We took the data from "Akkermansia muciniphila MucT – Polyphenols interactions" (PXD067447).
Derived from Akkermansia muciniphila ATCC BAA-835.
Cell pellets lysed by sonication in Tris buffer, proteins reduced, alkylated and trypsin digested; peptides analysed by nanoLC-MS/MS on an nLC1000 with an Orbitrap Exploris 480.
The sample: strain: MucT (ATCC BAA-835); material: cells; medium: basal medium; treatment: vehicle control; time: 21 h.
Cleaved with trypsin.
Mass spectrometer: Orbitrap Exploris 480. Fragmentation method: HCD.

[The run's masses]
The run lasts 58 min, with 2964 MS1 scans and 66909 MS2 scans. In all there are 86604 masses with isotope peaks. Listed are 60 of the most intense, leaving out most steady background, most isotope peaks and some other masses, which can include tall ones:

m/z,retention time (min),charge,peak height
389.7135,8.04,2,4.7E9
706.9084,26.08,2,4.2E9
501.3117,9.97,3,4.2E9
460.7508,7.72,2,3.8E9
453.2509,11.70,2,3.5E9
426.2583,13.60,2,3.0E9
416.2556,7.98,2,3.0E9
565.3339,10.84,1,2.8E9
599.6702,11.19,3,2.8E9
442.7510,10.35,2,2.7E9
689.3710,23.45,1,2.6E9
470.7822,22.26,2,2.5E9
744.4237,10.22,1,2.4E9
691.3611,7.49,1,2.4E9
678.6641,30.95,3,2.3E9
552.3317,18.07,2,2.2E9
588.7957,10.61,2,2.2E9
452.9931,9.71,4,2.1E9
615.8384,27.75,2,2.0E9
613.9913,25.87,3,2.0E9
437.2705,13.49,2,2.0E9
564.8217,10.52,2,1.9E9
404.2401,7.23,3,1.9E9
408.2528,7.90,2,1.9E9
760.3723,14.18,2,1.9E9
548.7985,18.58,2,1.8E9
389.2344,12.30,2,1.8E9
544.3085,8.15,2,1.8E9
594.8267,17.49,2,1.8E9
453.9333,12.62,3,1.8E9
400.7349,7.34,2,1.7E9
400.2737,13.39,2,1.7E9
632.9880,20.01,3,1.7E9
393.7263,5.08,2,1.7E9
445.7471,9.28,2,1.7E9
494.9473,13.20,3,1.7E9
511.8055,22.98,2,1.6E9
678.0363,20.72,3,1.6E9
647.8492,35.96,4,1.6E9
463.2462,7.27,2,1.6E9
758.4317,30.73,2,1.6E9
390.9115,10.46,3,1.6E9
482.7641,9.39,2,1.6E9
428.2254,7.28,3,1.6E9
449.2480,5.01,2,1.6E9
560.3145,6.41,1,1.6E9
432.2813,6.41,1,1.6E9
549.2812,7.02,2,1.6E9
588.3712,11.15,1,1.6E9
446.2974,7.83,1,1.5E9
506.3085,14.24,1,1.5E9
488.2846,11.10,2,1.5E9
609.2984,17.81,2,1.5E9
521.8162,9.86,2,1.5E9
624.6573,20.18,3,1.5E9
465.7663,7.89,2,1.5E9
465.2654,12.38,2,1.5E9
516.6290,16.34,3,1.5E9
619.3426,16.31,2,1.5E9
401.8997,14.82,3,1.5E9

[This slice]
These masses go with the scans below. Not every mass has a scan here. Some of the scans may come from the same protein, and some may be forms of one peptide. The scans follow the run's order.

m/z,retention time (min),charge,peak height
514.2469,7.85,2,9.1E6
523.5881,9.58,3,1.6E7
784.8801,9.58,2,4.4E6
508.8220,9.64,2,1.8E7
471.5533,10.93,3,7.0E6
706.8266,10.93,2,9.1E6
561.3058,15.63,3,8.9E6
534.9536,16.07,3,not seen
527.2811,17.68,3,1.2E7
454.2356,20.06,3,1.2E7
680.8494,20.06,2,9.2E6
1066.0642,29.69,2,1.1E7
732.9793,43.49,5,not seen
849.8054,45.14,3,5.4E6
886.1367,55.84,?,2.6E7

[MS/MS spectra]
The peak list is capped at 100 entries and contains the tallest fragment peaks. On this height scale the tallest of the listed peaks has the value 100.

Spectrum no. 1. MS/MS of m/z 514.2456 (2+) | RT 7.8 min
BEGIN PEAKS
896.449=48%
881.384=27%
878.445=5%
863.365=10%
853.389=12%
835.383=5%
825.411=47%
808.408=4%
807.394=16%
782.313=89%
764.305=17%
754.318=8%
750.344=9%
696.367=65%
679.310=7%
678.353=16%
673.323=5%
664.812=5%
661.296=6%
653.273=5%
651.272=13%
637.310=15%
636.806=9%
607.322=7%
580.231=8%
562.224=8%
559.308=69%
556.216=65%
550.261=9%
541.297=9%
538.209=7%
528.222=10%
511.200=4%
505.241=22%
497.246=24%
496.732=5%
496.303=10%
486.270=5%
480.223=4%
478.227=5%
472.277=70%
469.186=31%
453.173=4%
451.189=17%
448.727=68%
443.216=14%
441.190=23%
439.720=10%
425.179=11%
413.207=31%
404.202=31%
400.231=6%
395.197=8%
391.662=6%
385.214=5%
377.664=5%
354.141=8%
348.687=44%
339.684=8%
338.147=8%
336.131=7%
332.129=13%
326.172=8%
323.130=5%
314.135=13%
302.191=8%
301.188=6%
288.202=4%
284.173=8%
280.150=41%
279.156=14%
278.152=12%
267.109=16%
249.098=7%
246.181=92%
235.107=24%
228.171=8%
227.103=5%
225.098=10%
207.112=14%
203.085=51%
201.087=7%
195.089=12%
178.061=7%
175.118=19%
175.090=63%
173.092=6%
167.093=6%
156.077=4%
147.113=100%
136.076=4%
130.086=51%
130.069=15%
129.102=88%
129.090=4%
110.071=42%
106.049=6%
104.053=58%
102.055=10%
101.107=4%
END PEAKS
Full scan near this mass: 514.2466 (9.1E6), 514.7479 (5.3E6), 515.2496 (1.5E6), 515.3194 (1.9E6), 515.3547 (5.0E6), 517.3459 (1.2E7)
Interpretation: MAEHSPEVK (firm, 99%)
Source protein: Glycosyl transferase family 2 (Amuc_1582, B2ULL5)
Peak annotations:
- 101.107: imm. K
- 102.055: imm. E
- 104.053: imm. M
- 110.071: imm. H
- 129.102: y1-18
- 130.086: y1-17
- 147.113: y1
- 173.092: int AE-28
- 175.090: a2
- 201.087: int AE
- 203.085: b2
- 225.098: int HS
- 227.103: int PE
- 228.171: y2-18
- 246.181: y2
- 249.098: int EH-18
- 267.109: int EH
- 314.135: int SPE
- 326.172: int PEV
- 332.129: b3
- 336.131: int EHS-18
- 338.147: int AEH
- 339.684: y6-18^2
- 348.687: y6^2
- 354.141: int EHS
- 391.662: b7^2
- 404.202: y7-18^2
- 413.207: y7^2
- 425.179: int AEHS
- 439.720: y8-18^2
- 441.190: b8^2
- 448.727: y8^2
- 469.186: b4
- 472.277: y4
- 505.241: precursor-18^2
- 528.222: a5
- 538.209: b5-18
- 541.297: y5-18
- 556.216: b5
- 559.308: y5
- 653.273: b6
- 678.353: y6-18
- 696.367: y6
- 754.318: a7
- 764.305: b7-18
- 782.313: b7
- 807.394: y7-18
- 825.411: y7
- 853.389: a8
- 863.365: b8-18
- 881.384: b8
- 896.449: y8

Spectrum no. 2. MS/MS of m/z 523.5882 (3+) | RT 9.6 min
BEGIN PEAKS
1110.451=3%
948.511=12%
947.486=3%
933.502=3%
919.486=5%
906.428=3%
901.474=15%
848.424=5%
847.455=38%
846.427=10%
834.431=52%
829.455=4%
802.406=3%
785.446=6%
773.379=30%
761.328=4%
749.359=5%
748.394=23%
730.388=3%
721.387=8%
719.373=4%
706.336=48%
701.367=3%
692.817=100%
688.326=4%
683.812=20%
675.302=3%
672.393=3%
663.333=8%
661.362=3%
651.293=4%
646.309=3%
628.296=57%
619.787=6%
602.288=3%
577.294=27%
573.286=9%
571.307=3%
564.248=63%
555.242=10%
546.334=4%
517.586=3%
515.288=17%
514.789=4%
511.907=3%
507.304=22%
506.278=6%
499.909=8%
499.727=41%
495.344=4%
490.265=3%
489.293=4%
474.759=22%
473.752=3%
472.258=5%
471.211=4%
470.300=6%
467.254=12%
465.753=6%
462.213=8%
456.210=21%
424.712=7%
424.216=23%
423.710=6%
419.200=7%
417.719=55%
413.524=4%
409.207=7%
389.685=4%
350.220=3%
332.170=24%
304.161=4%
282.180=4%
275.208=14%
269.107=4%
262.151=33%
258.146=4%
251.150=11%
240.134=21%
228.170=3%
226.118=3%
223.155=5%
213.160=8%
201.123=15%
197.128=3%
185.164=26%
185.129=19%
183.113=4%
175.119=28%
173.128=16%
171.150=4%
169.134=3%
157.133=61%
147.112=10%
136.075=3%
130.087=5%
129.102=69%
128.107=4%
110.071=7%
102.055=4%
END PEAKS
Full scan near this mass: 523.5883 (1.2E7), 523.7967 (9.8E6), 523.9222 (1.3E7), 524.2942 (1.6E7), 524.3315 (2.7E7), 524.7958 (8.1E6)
Interpretation: AIEKEGYDCAGTRR (firm, 99%)
Source protein: Glycosyl transferase family 2 (Amuc_1582, B2ULL5)
Peak annotations:
- 102.055: imm. E
- 136.075: imm. Y
- 157.133: a2
- 175.119: y1
- 185.129: b2
- 332.170: y6^2
- 389.685: y7^2
- 419.200: y11^3
- 462.213: y8-18^2
- 471.211: y8^2
- 472.258: y4-17
- 489.293: y4
- 499.727: y9^2
- 499.909: y13^3
- 517.586: precursor-18^3
- 555.242: y10-18^2
- 564.248: y10^2
- 571.307: b5
- 619.787: y11-17^2
- 628.296: y11^2
- 646.309: y6-17
- 663.333: y6
- 683.812: y12-18^2
- 692.817: y12^2
- 749.359: y13^2
- 761.328: y7-17
- 773.379: b7-18
- 906.428: b8
- 1110.451: y10-17

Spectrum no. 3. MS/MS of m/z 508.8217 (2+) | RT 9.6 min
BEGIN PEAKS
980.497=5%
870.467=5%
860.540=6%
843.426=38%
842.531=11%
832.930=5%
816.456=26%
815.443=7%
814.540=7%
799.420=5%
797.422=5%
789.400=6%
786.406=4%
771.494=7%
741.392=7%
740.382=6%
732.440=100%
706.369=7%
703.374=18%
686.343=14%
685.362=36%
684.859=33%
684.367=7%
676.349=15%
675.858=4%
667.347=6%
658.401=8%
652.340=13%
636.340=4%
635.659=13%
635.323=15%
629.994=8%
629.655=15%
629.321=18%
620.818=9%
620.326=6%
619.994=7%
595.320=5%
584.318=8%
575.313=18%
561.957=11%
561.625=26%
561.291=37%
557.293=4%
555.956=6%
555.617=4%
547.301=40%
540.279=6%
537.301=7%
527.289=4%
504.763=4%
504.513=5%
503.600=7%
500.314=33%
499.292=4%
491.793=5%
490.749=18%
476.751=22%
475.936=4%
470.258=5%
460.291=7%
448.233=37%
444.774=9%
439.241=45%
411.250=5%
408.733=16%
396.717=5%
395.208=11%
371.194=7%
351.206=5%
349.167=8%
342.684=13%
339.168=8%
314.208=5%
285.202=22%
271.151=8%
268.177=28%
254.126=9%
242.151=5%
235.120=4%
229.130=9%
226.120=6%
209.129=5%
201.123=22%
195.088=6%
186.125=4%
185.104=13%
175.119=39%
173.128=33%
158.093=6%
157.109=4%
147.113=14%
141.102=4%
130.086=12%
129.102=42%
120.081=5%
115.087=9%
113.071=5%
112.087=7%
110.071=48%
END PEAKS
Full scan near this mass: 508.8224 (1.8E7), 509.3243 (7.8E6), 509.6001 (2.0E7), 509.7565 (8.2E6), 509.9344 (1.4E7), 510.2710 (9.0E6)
Interpretation: KRPIYIAR (firm, 98%)
Source protein: Glycosyl transferase family 2 (Amuc_1582, B2ULL5)
Peak annotations:
- 112.087: imm. R-17
- 157.109: y1-18
- 158.093: y1-17
- 175.119: y1
- 229.130: y2-17
- 268.177: b2-17
- 285.202: b2
- 444.774: y7^2
- 500.314: precursor-17^2
- 658.401: b5
- 732.440: y6
- 771.494: b6
- 842.531: b7
Likely co-fragmented peptide: SLLQDGKQK, 2+, precursor 508.79. Ions: y1 147.113, b2 201.123, b3 314.208, y4 460.291, b5 557.293, y5 575.313, y6 703.374, y7 816.456, b8 870.467

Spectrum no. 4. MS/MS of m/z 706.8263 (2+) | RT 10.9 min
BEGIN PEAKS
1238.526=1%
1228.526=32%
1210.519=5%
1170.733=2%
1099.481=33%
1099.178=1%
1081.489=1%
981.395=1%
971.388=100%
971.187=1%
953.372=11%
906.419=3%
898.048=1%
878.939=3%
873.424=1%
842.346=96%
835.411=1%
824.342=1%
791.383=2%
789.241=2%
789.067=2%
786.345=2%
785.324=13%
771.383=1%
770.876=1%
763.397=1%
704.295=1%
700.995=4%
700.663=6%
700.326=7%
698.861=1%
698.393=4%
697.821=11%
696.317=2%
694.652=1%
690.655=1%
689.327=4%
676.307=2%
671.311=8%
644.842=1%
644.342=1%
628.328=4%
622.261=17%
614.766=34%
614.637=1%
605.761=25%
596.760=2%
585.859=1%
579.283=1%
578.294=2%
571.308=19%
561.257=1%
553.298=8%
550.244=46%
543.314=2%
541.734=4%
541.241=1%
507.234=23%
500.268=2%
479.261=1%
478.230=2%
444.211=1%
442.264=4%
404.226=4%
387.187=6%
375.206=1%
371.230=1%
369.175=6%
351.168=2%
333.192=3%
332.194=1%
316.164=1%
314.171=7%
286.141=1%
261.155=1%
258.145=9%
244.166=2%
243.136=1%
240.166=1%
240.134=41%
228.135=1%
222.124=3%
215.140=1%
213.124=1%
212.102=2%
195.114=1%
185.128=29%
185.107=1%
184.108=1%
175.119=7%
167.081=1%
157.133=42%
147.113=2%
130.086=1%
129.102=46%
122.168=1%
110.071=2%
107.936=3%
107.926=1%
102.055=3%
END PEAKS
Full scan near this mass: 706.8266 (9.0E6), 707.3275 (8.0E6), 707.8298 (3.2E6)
Against scan 2, the neutral mass is about 156.10 Da lighter. Shared peaks include that scan's b2, b5, b8 and y1. Shifted by that mass, divided by the ion's charge: scan 2's y6 to 507.234 (y5 here), y11^2 to 550.244 (y10^2 here), y12^2 to 614.766 (y11^2 here), y13^2 to 671.311 (y12^2 here).
Interpretation: AIEKEGYDCAGTR (firm, 99%)
Source protein: Glycosyl transferase family 2 (Amuc_1582, B2ULL5)
Peak annotations:
- 102.055: imm. E
- 157.133: a2
- 175.119: y1
- 185.128: b2
- 240.134: int EK-18
- 258.145: int EK
- 314.171: b3
- 316.164: y3-17
- 369.175: int EKE-18
- 371.230: int IEK
- 387.187: int EKE
- 404.226: y4
- 442.264: b4
- 444.211: int EKEG
- 478.230: int KEGY
- 500.268: int IEKE
- 507.234: y5
- 541.241: y10-18^2
- 541.734: y10-17^2
- 543.314: a5
- 550.244: y10^2
- 553.298: b5-18
- 571.308: b5
- 605.761: y11-18^2
- 614.766: y11^2
- 622.261: y6
- 628.328: b6
- 671.311: y12^2
- 697.821: precursor-18^2
- 785.324: y7
- 824.342: y8-18
- 842.346: y8
- 906.419: b8
- 953.372: y9-18
- 971.388: y9
- 1099.481: y10
- 1210.519: y11-18
- 1228.526: y11
- 1238.526: b12

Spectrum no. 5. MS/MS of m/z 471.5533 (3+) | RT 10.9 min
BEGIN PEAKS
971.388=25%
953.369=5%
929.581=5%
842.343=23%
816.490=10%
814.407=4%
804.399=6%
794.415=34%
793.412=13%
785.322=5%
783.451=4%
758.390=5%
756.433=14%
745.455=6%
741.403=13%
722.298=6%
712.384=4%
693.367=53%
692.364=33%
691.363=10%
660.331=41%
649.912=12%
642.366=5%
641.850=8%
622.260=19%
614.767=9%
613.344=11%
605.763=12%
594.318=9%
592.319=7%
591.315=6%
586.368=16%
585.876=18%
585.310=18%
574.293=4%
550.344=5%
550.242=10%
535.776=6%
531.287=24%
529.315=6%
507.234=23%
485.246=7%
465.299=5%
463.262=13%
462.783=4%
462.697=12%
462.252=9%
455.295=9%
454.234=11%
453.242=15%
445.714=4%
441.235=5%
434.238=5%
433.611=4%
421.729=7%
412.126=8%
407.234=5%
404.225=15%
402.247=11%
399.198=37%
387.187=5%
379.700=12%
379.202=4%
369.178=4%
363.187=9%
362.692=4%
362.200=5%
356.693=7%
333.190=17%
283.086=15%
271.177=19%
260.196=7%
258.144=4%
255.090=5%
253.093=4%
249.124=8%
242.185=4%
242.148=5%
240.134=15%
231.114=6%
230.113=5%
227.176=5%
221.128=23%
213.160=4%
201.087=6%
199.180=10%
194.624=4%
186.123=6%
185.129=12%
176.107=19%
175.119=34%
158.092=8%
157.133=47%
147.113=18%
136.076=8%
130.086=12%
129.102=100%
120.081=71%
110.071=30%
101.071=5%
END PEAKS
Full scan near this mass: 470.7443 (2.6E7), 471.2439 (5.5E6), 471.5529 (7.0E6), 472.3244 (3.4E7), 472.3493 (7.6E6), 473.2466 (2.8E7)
The same neutral mass as scan 4, in a different charge state and at about the same time. Recurring here: scan 4's y4, y5, y6, y7, y8, y9, y10^2 and y11^2.
Interpretation: AIEKEGYDCAGTR (firm, 99%)
Source protein: Glycosyl transferase family 2 (Amuc_1582, B2ULL5)
Peak annotations:
- 136.076: imm. Y
- 157.133: a2
- 158.092: y1-17
- 175.119: y1
- 185.129: b2
- 230.113: int AGT
- 333.190: y3
- 369.178: int EKE-18
- 387.187: int EKE
- 404.225: y4
- 507.234: y5
- 550.242: y10^2
- 605.763: y11-18^2
- 614.767: y11^2
- 622.260: y6
- 785.322: y7
- 842.343: y8
- 953.369: y9-18
- 971.388: y9

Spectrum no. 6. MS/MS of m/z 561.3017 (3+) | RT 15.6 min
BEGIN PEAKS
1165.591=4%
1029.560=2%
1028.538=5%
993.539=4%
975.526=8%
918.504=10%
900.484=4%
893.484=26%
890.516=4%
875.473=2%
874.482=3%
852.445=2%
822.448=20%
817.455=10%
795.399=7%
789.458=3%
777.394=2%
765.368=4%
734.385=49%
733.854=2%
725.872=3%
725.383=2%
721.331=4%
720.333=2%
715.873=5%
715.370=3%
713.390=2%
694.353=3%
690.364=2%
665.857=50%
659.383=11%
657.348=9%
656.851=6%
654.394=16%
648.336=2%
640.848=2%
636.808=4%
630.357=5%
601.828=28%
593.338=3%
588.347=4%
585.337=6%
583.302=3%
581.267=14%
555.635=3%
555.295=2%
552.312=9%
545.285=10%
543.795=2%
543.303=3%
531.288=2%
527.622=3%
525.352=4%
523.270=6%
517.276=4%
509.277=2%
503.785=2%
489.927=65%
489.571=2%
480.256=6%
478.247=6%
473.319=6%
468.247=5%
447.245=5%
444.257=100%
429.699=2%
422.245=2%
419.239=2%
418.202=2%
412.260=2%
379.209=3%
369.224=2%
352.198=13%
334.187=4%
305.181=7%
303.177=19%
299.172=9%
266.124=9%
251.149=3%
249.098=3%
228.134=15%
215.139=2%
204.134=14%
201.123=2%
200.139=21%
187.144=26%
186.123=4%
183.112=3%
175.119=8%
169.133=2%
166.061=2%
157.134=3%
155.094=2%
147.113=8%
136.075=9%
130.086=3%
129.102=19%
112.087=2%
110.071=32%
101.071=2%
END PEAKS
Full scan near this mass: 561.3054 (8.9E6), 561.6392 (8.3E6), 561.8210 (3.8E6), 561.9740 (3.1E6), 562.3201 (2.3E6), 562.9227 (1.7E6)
Interpretation: TIHQISDTRIVDGAR (good, 90%)
Source protein: Glycosyl transferase family 2 (Amuc_1582, B2ULL5)
Peak annotations:
- 101.071: imm. Q
- 110.071: imm. H
- 112.087: imm. R-17
- 175.119: y1
- 183.112: int IS-18
- 187.144: a2
- 201.123: int IS
- 215.139: b2
- 251.149: int IH
- 266.124: int HQ
- 303.177: y3
- 334.187: b3-18
- 352.198: b3
- 379.209: int IHQ
- 418.202: y4
- 444.257: y8^2
- 480.256: b4
- 489.927: y13^3
- 517.276: y5
- 527.622: y14^3
- 545.285: y10^2
- 555.295: precursor-18^3
- 593.338: b5
- 601.828: y11^2
- 630.357: y6
- 656.851: y12-18^2
- 657.348: y12-17^2
- 665.857: y12^2
- 690.364: b12^2
- 725.383: y13-18^2
- 725.872: y13-17^2
- 734.385: y13^2
- 777.394: b7-18
- 795.399: b7
Likely co-fragmented peptide: RLAAIEYTGK, 2+, precursor 561.32. Ions: y1 147.113, y2 204.134, y3 305.181, y4 468.247, b5 525.352, b6 654.394, b7 817.455, y8 852.445, b8 918.504, b9 975.526

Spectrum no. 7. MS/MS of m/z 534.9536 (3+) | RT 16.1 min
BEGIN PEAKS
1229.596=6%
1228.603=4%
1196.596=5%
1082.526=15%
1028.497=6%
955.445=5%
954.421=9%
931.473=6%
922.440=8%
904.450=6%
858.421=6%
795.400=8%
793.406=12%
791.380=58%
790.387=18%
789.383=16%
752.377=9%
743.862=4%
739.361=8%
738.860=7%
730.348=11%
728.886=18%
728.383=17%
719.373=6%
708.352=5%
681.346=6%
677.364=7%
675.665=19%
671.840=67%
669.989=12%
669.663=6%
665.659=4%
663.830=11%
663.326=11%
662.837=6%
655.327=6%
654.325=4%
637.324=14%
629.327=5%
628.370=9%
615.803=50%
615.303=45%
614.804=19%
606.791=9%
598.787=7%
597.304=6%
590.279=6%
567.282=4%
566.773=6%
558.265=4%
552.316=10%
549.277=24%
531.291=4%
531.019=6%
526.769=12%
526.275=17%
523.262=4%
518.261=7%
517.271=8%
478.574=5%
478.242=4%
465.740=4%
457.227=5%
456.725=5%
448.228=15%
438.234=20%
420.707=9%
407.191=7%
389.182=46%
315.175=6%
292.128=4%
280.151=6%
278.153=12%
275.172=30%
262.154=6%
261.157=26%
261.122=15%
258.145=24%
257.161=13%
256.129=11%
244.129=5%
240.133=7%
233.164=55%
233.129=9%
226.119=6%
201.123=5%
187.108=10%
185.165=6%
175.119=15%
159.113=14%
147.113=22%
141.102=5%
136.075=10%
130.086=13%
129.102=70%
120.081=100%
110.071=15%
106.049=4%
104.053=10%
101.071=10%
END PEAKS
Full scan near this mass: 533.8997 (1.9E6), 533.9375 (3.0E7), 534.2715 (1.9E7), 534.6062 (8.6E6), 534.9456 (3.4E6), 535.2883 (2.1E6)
Interpretation: FLSARPYTDYKNK (fair, 65%)
Source protein: ADP-dependent (S)-NAD(P)H-hydrate dehydratase (nnrD, B2URH2), if the peptide is right
Peak annotations:
- 120.081: imm. F
- 129.102: y1-18
- 130.086: y1-17
- 136.075: imm. Y
- 147.113: y1
- 233.164: a2
- 244.129: y2-17
- 261.157: b2
- 315.175: int SAR
- 407.191: int DYK
- 448.228: y11^3
- 457.227: y7-18^2
- 552.316: y4
- 598.787: b10-18^2
- 662.837: b11-18^2
- 663.326: b11-17^2
- 663.830: b11-17^2 isotope
- 671.840: b11^2
- 719.373: y12-18^2
- 728.383: y12^2
- 728.886: y12^2 isotope
- 1028.497: y8

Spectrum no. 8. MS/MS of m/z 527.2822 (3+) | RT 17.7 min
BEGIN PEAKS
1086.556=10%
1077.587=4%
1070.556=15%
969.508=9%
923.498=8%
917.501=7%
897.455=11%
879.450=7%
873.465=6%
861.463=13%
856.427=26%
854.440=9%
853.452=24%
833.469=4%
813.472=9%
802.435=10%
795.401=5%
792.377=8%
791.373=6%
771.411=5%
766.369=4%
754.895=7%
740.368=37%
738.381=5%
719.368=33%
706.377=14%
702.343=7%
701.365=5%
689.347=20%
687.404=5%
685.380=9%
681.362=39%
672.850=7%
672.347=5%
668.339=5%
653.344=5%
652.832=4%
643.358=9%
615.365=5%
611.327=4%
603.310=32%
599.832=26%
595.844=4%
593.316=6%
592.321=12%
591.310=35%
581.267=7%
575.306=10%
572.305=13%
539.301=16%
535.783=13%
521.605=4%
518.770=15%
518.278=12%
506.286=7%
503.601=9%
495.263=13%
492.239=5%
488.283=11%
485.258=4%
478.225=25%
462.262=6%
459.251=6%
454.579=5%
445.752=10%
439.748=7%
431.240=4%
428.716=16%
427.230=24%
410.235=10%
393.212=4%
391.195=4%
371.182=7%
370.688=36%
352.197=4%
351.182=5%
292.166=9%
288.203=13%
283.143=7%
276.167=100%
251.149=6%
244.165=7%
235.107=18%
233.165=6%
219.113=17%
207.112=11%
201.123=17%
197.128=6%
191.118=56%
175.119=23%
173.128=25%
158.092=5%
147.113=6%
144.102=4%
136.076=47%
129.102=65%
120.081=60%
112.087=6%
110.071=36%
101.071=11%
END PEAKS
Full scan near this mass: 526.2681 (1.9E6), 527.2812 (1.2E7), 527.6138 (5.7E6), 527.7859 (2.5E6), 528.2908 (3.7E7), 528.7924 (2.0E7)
Interpretation: AFYKTIHQISDTR (firm, 99%)
Source protein: Glycosyl transferase family 2 (Amuc_1582, B2ULL5)
Peak annotations:
- 101.071: imm. Q
- 110.071: imm. H
- 112.087: imm. R-17
- 120.081: imm. F
- 136.076: imm. Y
- 158.092: y1-17
- 175.119: y1
- 191.118: a2
- 219.113: b2
- 251.149: int IH
- 276.167: y2
- 292.166: int YK
- 351.182: y6-18^2
- 352.197: int TIH
- 391.195: y3
- 393.212: int YKT
- 428.716: y7^2
- 454.579: y11^3
- 478.225: y4
- 485.258: y8^2
- 495.263: b8^2
- 503.601: y12^3
- 521.605: precursor-17^3
- 535.783: y9^2
- 591.310: y5
- 599.832: y10^2
- 652.832: b11^2
- 672.850: y11-17^2
- 681.362: y11^2
- 702.343: y6-17
- 719.368: y6
- 754.895: y12^2
- 833.469: a7
- 856.427: y7
- 861.463: b7
- 969.508: y8
- 1070.556: y9
Likely co-fragmented peptide: SILHDAELR, 2+, precursor 527.29. Ions: b2 201.123, y2 288.203, y4 488.283, y5 603.310, y6 740.368, b7 766.369, y7 853.452, b8 879.450

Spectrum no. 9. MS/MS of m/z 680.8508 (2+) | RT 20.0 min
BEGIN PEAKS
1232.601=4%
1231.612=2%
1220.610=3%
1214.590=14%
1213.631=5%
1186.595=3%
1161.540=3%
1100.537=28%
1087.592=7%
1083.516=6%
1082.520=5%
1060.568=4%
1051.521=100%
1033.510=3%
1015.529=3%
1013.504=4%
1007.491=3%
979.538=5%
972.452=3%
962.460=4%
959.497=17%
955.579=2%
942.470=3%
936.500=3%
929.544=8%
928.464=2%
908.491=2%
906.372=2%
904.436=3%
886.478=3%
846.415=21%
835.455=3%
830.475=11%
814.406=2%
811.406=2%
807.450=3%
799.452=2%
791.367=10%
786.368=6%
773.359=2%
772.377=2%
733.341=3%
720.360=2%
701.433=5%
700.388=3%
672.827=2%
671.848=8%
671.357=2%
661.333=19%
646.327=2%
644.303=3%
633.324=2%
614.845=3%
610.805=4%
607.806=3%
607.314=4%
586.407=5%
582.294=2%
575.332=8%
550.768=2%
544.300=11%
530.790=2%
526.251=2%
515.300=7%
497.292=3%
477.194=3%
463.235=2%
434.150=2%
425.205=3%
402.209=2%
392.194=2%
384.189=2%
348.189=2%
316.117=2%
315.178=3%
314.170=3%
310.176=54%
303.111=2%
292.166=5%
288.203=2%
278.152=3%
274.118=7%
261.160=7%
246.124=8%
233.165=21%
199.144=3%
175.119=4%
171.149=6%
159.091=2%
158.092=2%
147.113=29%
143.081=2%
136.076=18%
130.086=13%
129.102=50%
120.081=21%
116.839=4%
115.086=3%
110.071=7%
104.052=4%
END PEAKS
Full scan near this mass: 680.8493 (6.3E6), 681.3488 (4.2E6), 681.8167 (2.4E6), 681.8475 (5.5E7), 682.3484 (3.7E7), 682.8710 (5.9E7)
Interpretation: FLSARPYTDYK (firm, 99%)
Source protein: ADP-dependent (S)-NAD(P)H-hydrate dehydratase (nnrD, B2URH2)
Peak annotations:
- 120.081: imm. F
- 129.102: y1-18
- 130.086: y1-17
- 136.076: imm. Y
- 147.113: y1
- 233.165: a2
- 261.160: b2
- 292.166: y2-18
- 310.176: y2
- 315.178: int SAR
- 348.189: b3
- 425.205: y3
- 526.251: y4
- 550.768: y9^2
- 575.332: b5
- 607.314: y10^2
- 671.848: precursor-18^2
- 786.368: y6
- 807.450: a7
- 835.455: b7
- 936.500: b8
- 942.470: y7
- 1013.504: y8
- 1033.510: b9-18
- 1051.521: b9
- 1082.520: y9-18
- 1083.516: y9-17
- 1100.537: y9
- 1186.595: a10
- 1213.631: y10
- 1214.590: b10
Likely co-fragmented peptide: AAGCMVEDGKILR, 2+, precursor 681.85. Ions: b2 143.081, y1 175.119, y2 288.203, b4 303.111, b5 434.150, y5 586.407, y6 701.433, y7 830.475, y8 929.544, y11 1220.610

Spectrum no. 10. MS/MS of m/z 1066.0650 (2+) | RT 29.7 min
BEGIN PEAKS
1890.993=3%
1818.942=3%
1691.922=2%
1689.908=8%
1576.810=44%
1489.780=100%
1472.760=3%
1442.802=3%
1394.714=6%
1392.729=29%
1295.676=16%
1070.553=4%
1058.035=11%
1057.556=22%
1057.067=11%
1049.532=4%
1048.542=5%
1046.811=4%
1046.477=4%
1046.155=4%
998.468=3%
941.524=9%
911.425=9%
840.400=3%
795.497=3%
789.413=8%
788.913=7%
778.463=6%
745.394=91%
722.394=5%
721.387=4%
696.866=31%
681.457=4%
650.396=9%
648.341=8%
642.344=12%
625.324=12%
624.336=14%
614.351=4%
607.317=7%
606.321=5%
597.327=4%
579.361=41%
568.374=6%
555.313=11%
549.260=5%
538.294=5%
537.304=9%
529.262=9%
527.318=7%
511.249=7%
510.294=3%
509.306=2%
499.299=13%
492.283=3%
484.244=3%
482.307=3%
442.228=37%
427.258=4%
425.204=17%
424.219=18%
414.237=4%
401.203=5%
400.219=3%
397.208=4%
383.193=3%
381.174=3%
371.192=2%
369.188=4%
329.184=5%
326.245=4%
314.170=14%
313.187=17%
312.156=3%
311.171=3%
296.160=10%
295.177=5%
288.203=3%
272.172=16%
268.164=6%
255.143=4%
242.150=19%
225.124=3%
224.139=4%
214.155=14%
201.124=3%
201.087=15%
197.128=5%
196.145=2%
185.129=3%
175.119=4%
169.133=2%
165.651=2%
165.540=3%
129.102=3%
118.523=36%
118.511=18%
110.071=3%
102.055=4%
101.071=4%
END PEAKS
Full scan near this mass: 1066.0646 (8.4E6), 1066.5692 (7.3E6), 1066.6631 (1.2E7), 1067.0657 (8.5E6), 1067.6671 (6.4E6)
Interpretation: QLAEISPPPQEYQAPPLPR (firm, 99%)
Source protein: ADP-dependent (S)-NAD(P)H-hydrate dehydratase (nnrD, B2URH2)
Peak annotations:
- 101.071: a1
- 102.055: imm. E
- 175.119: y1
- 185.129: int LA
- 201.087: int AE
- 201.124: int IS
- 214.155: a2
- 224.139: b2-18
- 225.124: b2-17
- 242.150: b2
- 255.143: y2-17
- 272.172: y2
- 295.177: b3-18
- 296.160: b3-17
- 313.187: b3
- 314.170: int LAE
- 401.203: int AEIS
- 414.237: a4
- 424.219: b4-18
- 425.204: b4-17
- 427.258: int LAEI
- 442.228: b4
- 482.307: y4
- 527.318: a5
- 537.304: b5-18
- 555.313: b5
- 579.361: y5
- 614.351: a6
- 624.336: b6-18
- 625.324: b6-17
- 642.344: b6
- 648.341: y11^2
- 650.396: y6
- 696.866: y12^2
- 721.387: b7-18
- 745.394: y13^2
- 778.463: y7
- 788.913: y14^2
- 789.413: y14^2 isotope
- 941.524: y8
- 1057.067: precursor-18^2
- 1057.556: precursor-17^2
- 1070.553: y9
- 1295.676: y11
- 1392.729: y12
- 1472.760: y13-17
- 1489.780: y13
- 1576.810: y14
- 1689.908: y15
- 1818.942: y16

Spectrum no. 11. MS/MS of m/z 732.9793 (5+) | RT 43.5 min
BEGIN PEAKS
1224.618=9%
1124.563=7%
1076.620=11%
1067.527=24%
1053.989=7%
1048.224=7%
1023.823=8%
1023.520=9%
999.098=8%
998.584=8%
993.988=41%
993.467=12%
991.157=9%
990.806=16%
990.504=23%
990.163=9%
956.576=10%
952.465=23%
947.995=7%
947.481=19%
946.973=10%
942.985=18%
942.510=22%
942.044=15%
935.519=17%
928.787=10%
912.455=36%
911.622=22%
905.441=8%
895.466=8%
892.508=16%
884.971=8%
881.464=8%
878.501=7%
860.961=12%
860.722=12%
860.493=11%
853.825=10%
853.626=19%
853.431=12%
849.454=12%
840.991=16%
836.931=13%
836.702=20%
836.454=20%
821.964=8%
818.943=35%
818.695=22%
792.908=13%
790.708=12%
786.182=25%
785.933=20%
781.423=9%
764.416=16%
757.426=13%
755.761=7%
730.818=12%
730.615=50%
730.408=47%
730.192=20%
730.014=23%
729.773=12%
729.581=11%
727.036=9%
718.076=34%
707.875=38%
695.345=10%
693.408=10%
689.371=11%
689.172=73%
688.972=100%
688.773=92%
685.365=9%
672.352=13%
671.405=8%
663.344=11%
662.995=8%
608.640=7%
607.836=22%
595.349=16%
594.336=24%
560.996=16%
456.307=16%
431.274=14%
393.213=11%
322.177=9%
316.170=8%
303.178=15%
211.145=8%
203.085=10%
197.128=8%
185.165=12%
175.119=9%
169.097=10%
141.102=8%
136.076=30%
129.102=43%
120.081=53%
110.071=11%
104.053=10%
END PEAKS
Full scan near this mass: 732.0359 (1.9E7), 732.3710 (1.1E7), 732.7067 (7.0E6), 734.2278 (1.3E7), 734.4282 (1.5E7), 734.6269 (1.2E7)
Interpretation: RLLPDADNYAIRADIADCFLAEHEAALVYKGAR (firm, 99%)
Source protein: ADP-dependent (S)-NAD(P)H-hydrate dehydratase (nnrD, B2URH2)
Peak annotations:
- 110.071: imm. H
- 120.081: imm. F
- 136.076: imm. Y
- 175.119: y1
- 303.178: y3
- 431.274: y4
- 594.336: y5
- 607.836: y11^2
- 662.995: b18^3
- 672.352: y12^2
- 693.408: y6
- 707.875: y13^2
- 729.581: precursor-17^5
- 764.416: y14^2
- 781.423: b7
- 792.908: b14^2
- 849.454: b15^2
- 860.493: y8-17
- 884.971: b16^2
- 895.466: b8
- 928.787: b25^3
- 946.973: y17^2
- 947.481: y17^2 isotope
- 952.465: b26^3
- 990.163: b27^3
- 990.504: b27^3 isotope
- 993.988: b18^2
- 1067.527: b19^2

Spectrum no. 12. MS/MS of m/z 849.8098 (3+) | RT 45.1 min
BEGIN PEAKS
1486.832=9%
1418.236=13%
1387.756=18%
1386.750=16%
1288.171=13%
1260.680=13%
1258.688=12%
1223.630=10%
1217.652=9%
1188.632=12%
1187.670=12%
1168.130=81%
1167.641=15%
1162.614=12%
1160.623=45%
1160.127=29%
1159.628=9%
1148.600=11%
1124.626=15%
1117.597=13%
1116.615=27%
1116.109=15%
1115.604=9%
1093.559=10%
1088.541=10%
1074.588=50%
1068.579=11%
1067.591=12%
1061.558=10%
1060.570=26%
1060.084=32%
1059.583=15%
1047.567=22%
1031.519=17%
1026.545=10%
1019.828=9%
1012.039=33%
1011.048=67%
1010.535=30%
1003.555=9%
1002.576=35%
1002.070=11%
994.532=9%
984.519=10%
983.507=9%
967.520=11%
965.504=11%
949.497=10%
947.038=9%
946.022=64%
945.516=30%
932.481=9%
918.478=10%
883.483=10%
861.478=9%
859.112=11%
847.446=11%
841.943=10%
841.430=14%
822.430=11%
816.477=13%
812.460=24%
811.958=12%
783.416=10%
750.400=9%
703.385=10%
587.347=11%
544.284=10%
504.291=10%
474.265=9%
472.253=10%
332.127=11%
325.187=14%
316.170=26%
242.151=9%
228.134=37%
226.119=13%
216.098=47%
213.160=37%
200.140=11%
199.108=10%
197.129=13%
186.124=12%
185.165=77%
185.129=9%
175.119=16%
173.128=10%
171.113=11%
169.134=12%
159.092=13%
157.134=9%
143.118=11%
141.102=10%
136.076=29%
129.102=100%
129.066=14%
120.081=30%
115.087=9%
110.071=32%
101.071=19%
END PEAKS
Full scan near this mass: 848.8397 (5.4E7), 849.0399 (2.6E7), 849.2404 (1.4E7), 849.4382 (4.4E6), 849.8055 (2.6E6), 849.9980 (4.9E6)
Interpretation: LVCIDLPGLHVQALPATELITSSR at M+1 (good, 85%)
Source protein: ADP-dependent (S)-NAD(P)H-hydrate dehydratase (nnrD, B2URH2)
Peak annotations:
- 101.071: imm. Q
- 110.071: imm. H
- 175.119: y1
- 185.165: a2
- 213.160: b2
- 316.170: b3
- 332.127: int CID
- 504.291: int PGLHV
- 544.284: b5
- 811.958: y15^2
- 812.460: b16-17^2
- 945.516: y18^2
- 946.022: y18^2 isotope
- 1002.070: y19^2
- 1002.576: y19^2 isotope
- 1059.583: y20^2
- 1060.084: y20^2 isotope
- 1074.588: y10
- 1116.109: y21^2
- 1116.615: y21^2 isotope
- 1167.641: y22^2
- 1187.670: y11
- 1258.688: y12
- 1386.750: y13
- 1387.756: y13 isotope

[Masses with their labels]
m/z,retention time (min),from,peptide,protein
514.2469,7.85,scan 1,MAEHSPEVK,Glycosyl transferase family 2 (B2ULL5)
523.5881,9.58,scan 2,AIEKEGYDCAGTRR,Glycosyl transferase family 2 (B2ULL5)
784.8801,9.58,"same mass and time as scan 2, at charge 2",AIEKEGYDCAGTRR,Glycosyl transferase family 2 (B2ULL5)
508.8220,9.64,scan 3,KRPIYIAR,Glycosyl transferase family 2 (B2ULL5)
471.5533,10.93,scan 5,AIEKEGYDCAGTR,Glycosyl transferase family 2 (B2ULL5)
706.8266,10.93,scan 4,AIEKEGYDCAGTR,Glycosyl transferase family 2 (B2ULL5)
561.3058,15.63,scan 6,TIHQISDTRIVDGAR,Glycosyl transferase family 2 (B2ULL5)
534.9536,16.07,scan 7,FLSARPYTDYKNK (uncertain),"nnrD, if the peptide is right"
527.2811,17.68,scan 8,AFYKTIHQISDTR,Glycosyl transferase family 2 (B2ULL5)
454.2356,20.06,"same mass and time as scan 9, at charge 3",FLSARPYTDYK,nnrD
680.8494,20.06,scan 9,FLSARPYTDYK,nnrD
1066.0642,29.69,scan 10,QLAEISPPPQEYQAPPLPR,nnrD
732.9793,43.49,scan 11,RLLPDADNYAIRADIADCFLAEHEAALVYKGAR,nnrD
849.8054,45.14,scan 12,LVCIDLPGLHVQALPATELITSSR at M+1,nnrD
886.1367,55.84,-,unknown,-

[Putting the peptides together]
- Scans 1, 2, 3, 4, 5, 6 and 8: 6 peptides of Glycosyl transferase family 2 (Amuc_1582, B2ULL5). These scans cover residues 57-65, 111-124, 140-158 and 299-306 of its 314 residues.
- Scans 9, 10, 11 and 12: 4 peptides of ADP-dependent (S)-NAD(P)H-hydrate dehydratase (nnrD, B2URH2). These scans cover residues 93-111, 202-225, 229-239 and 371-403 of its 496 residues. Scan 7 may belong here too.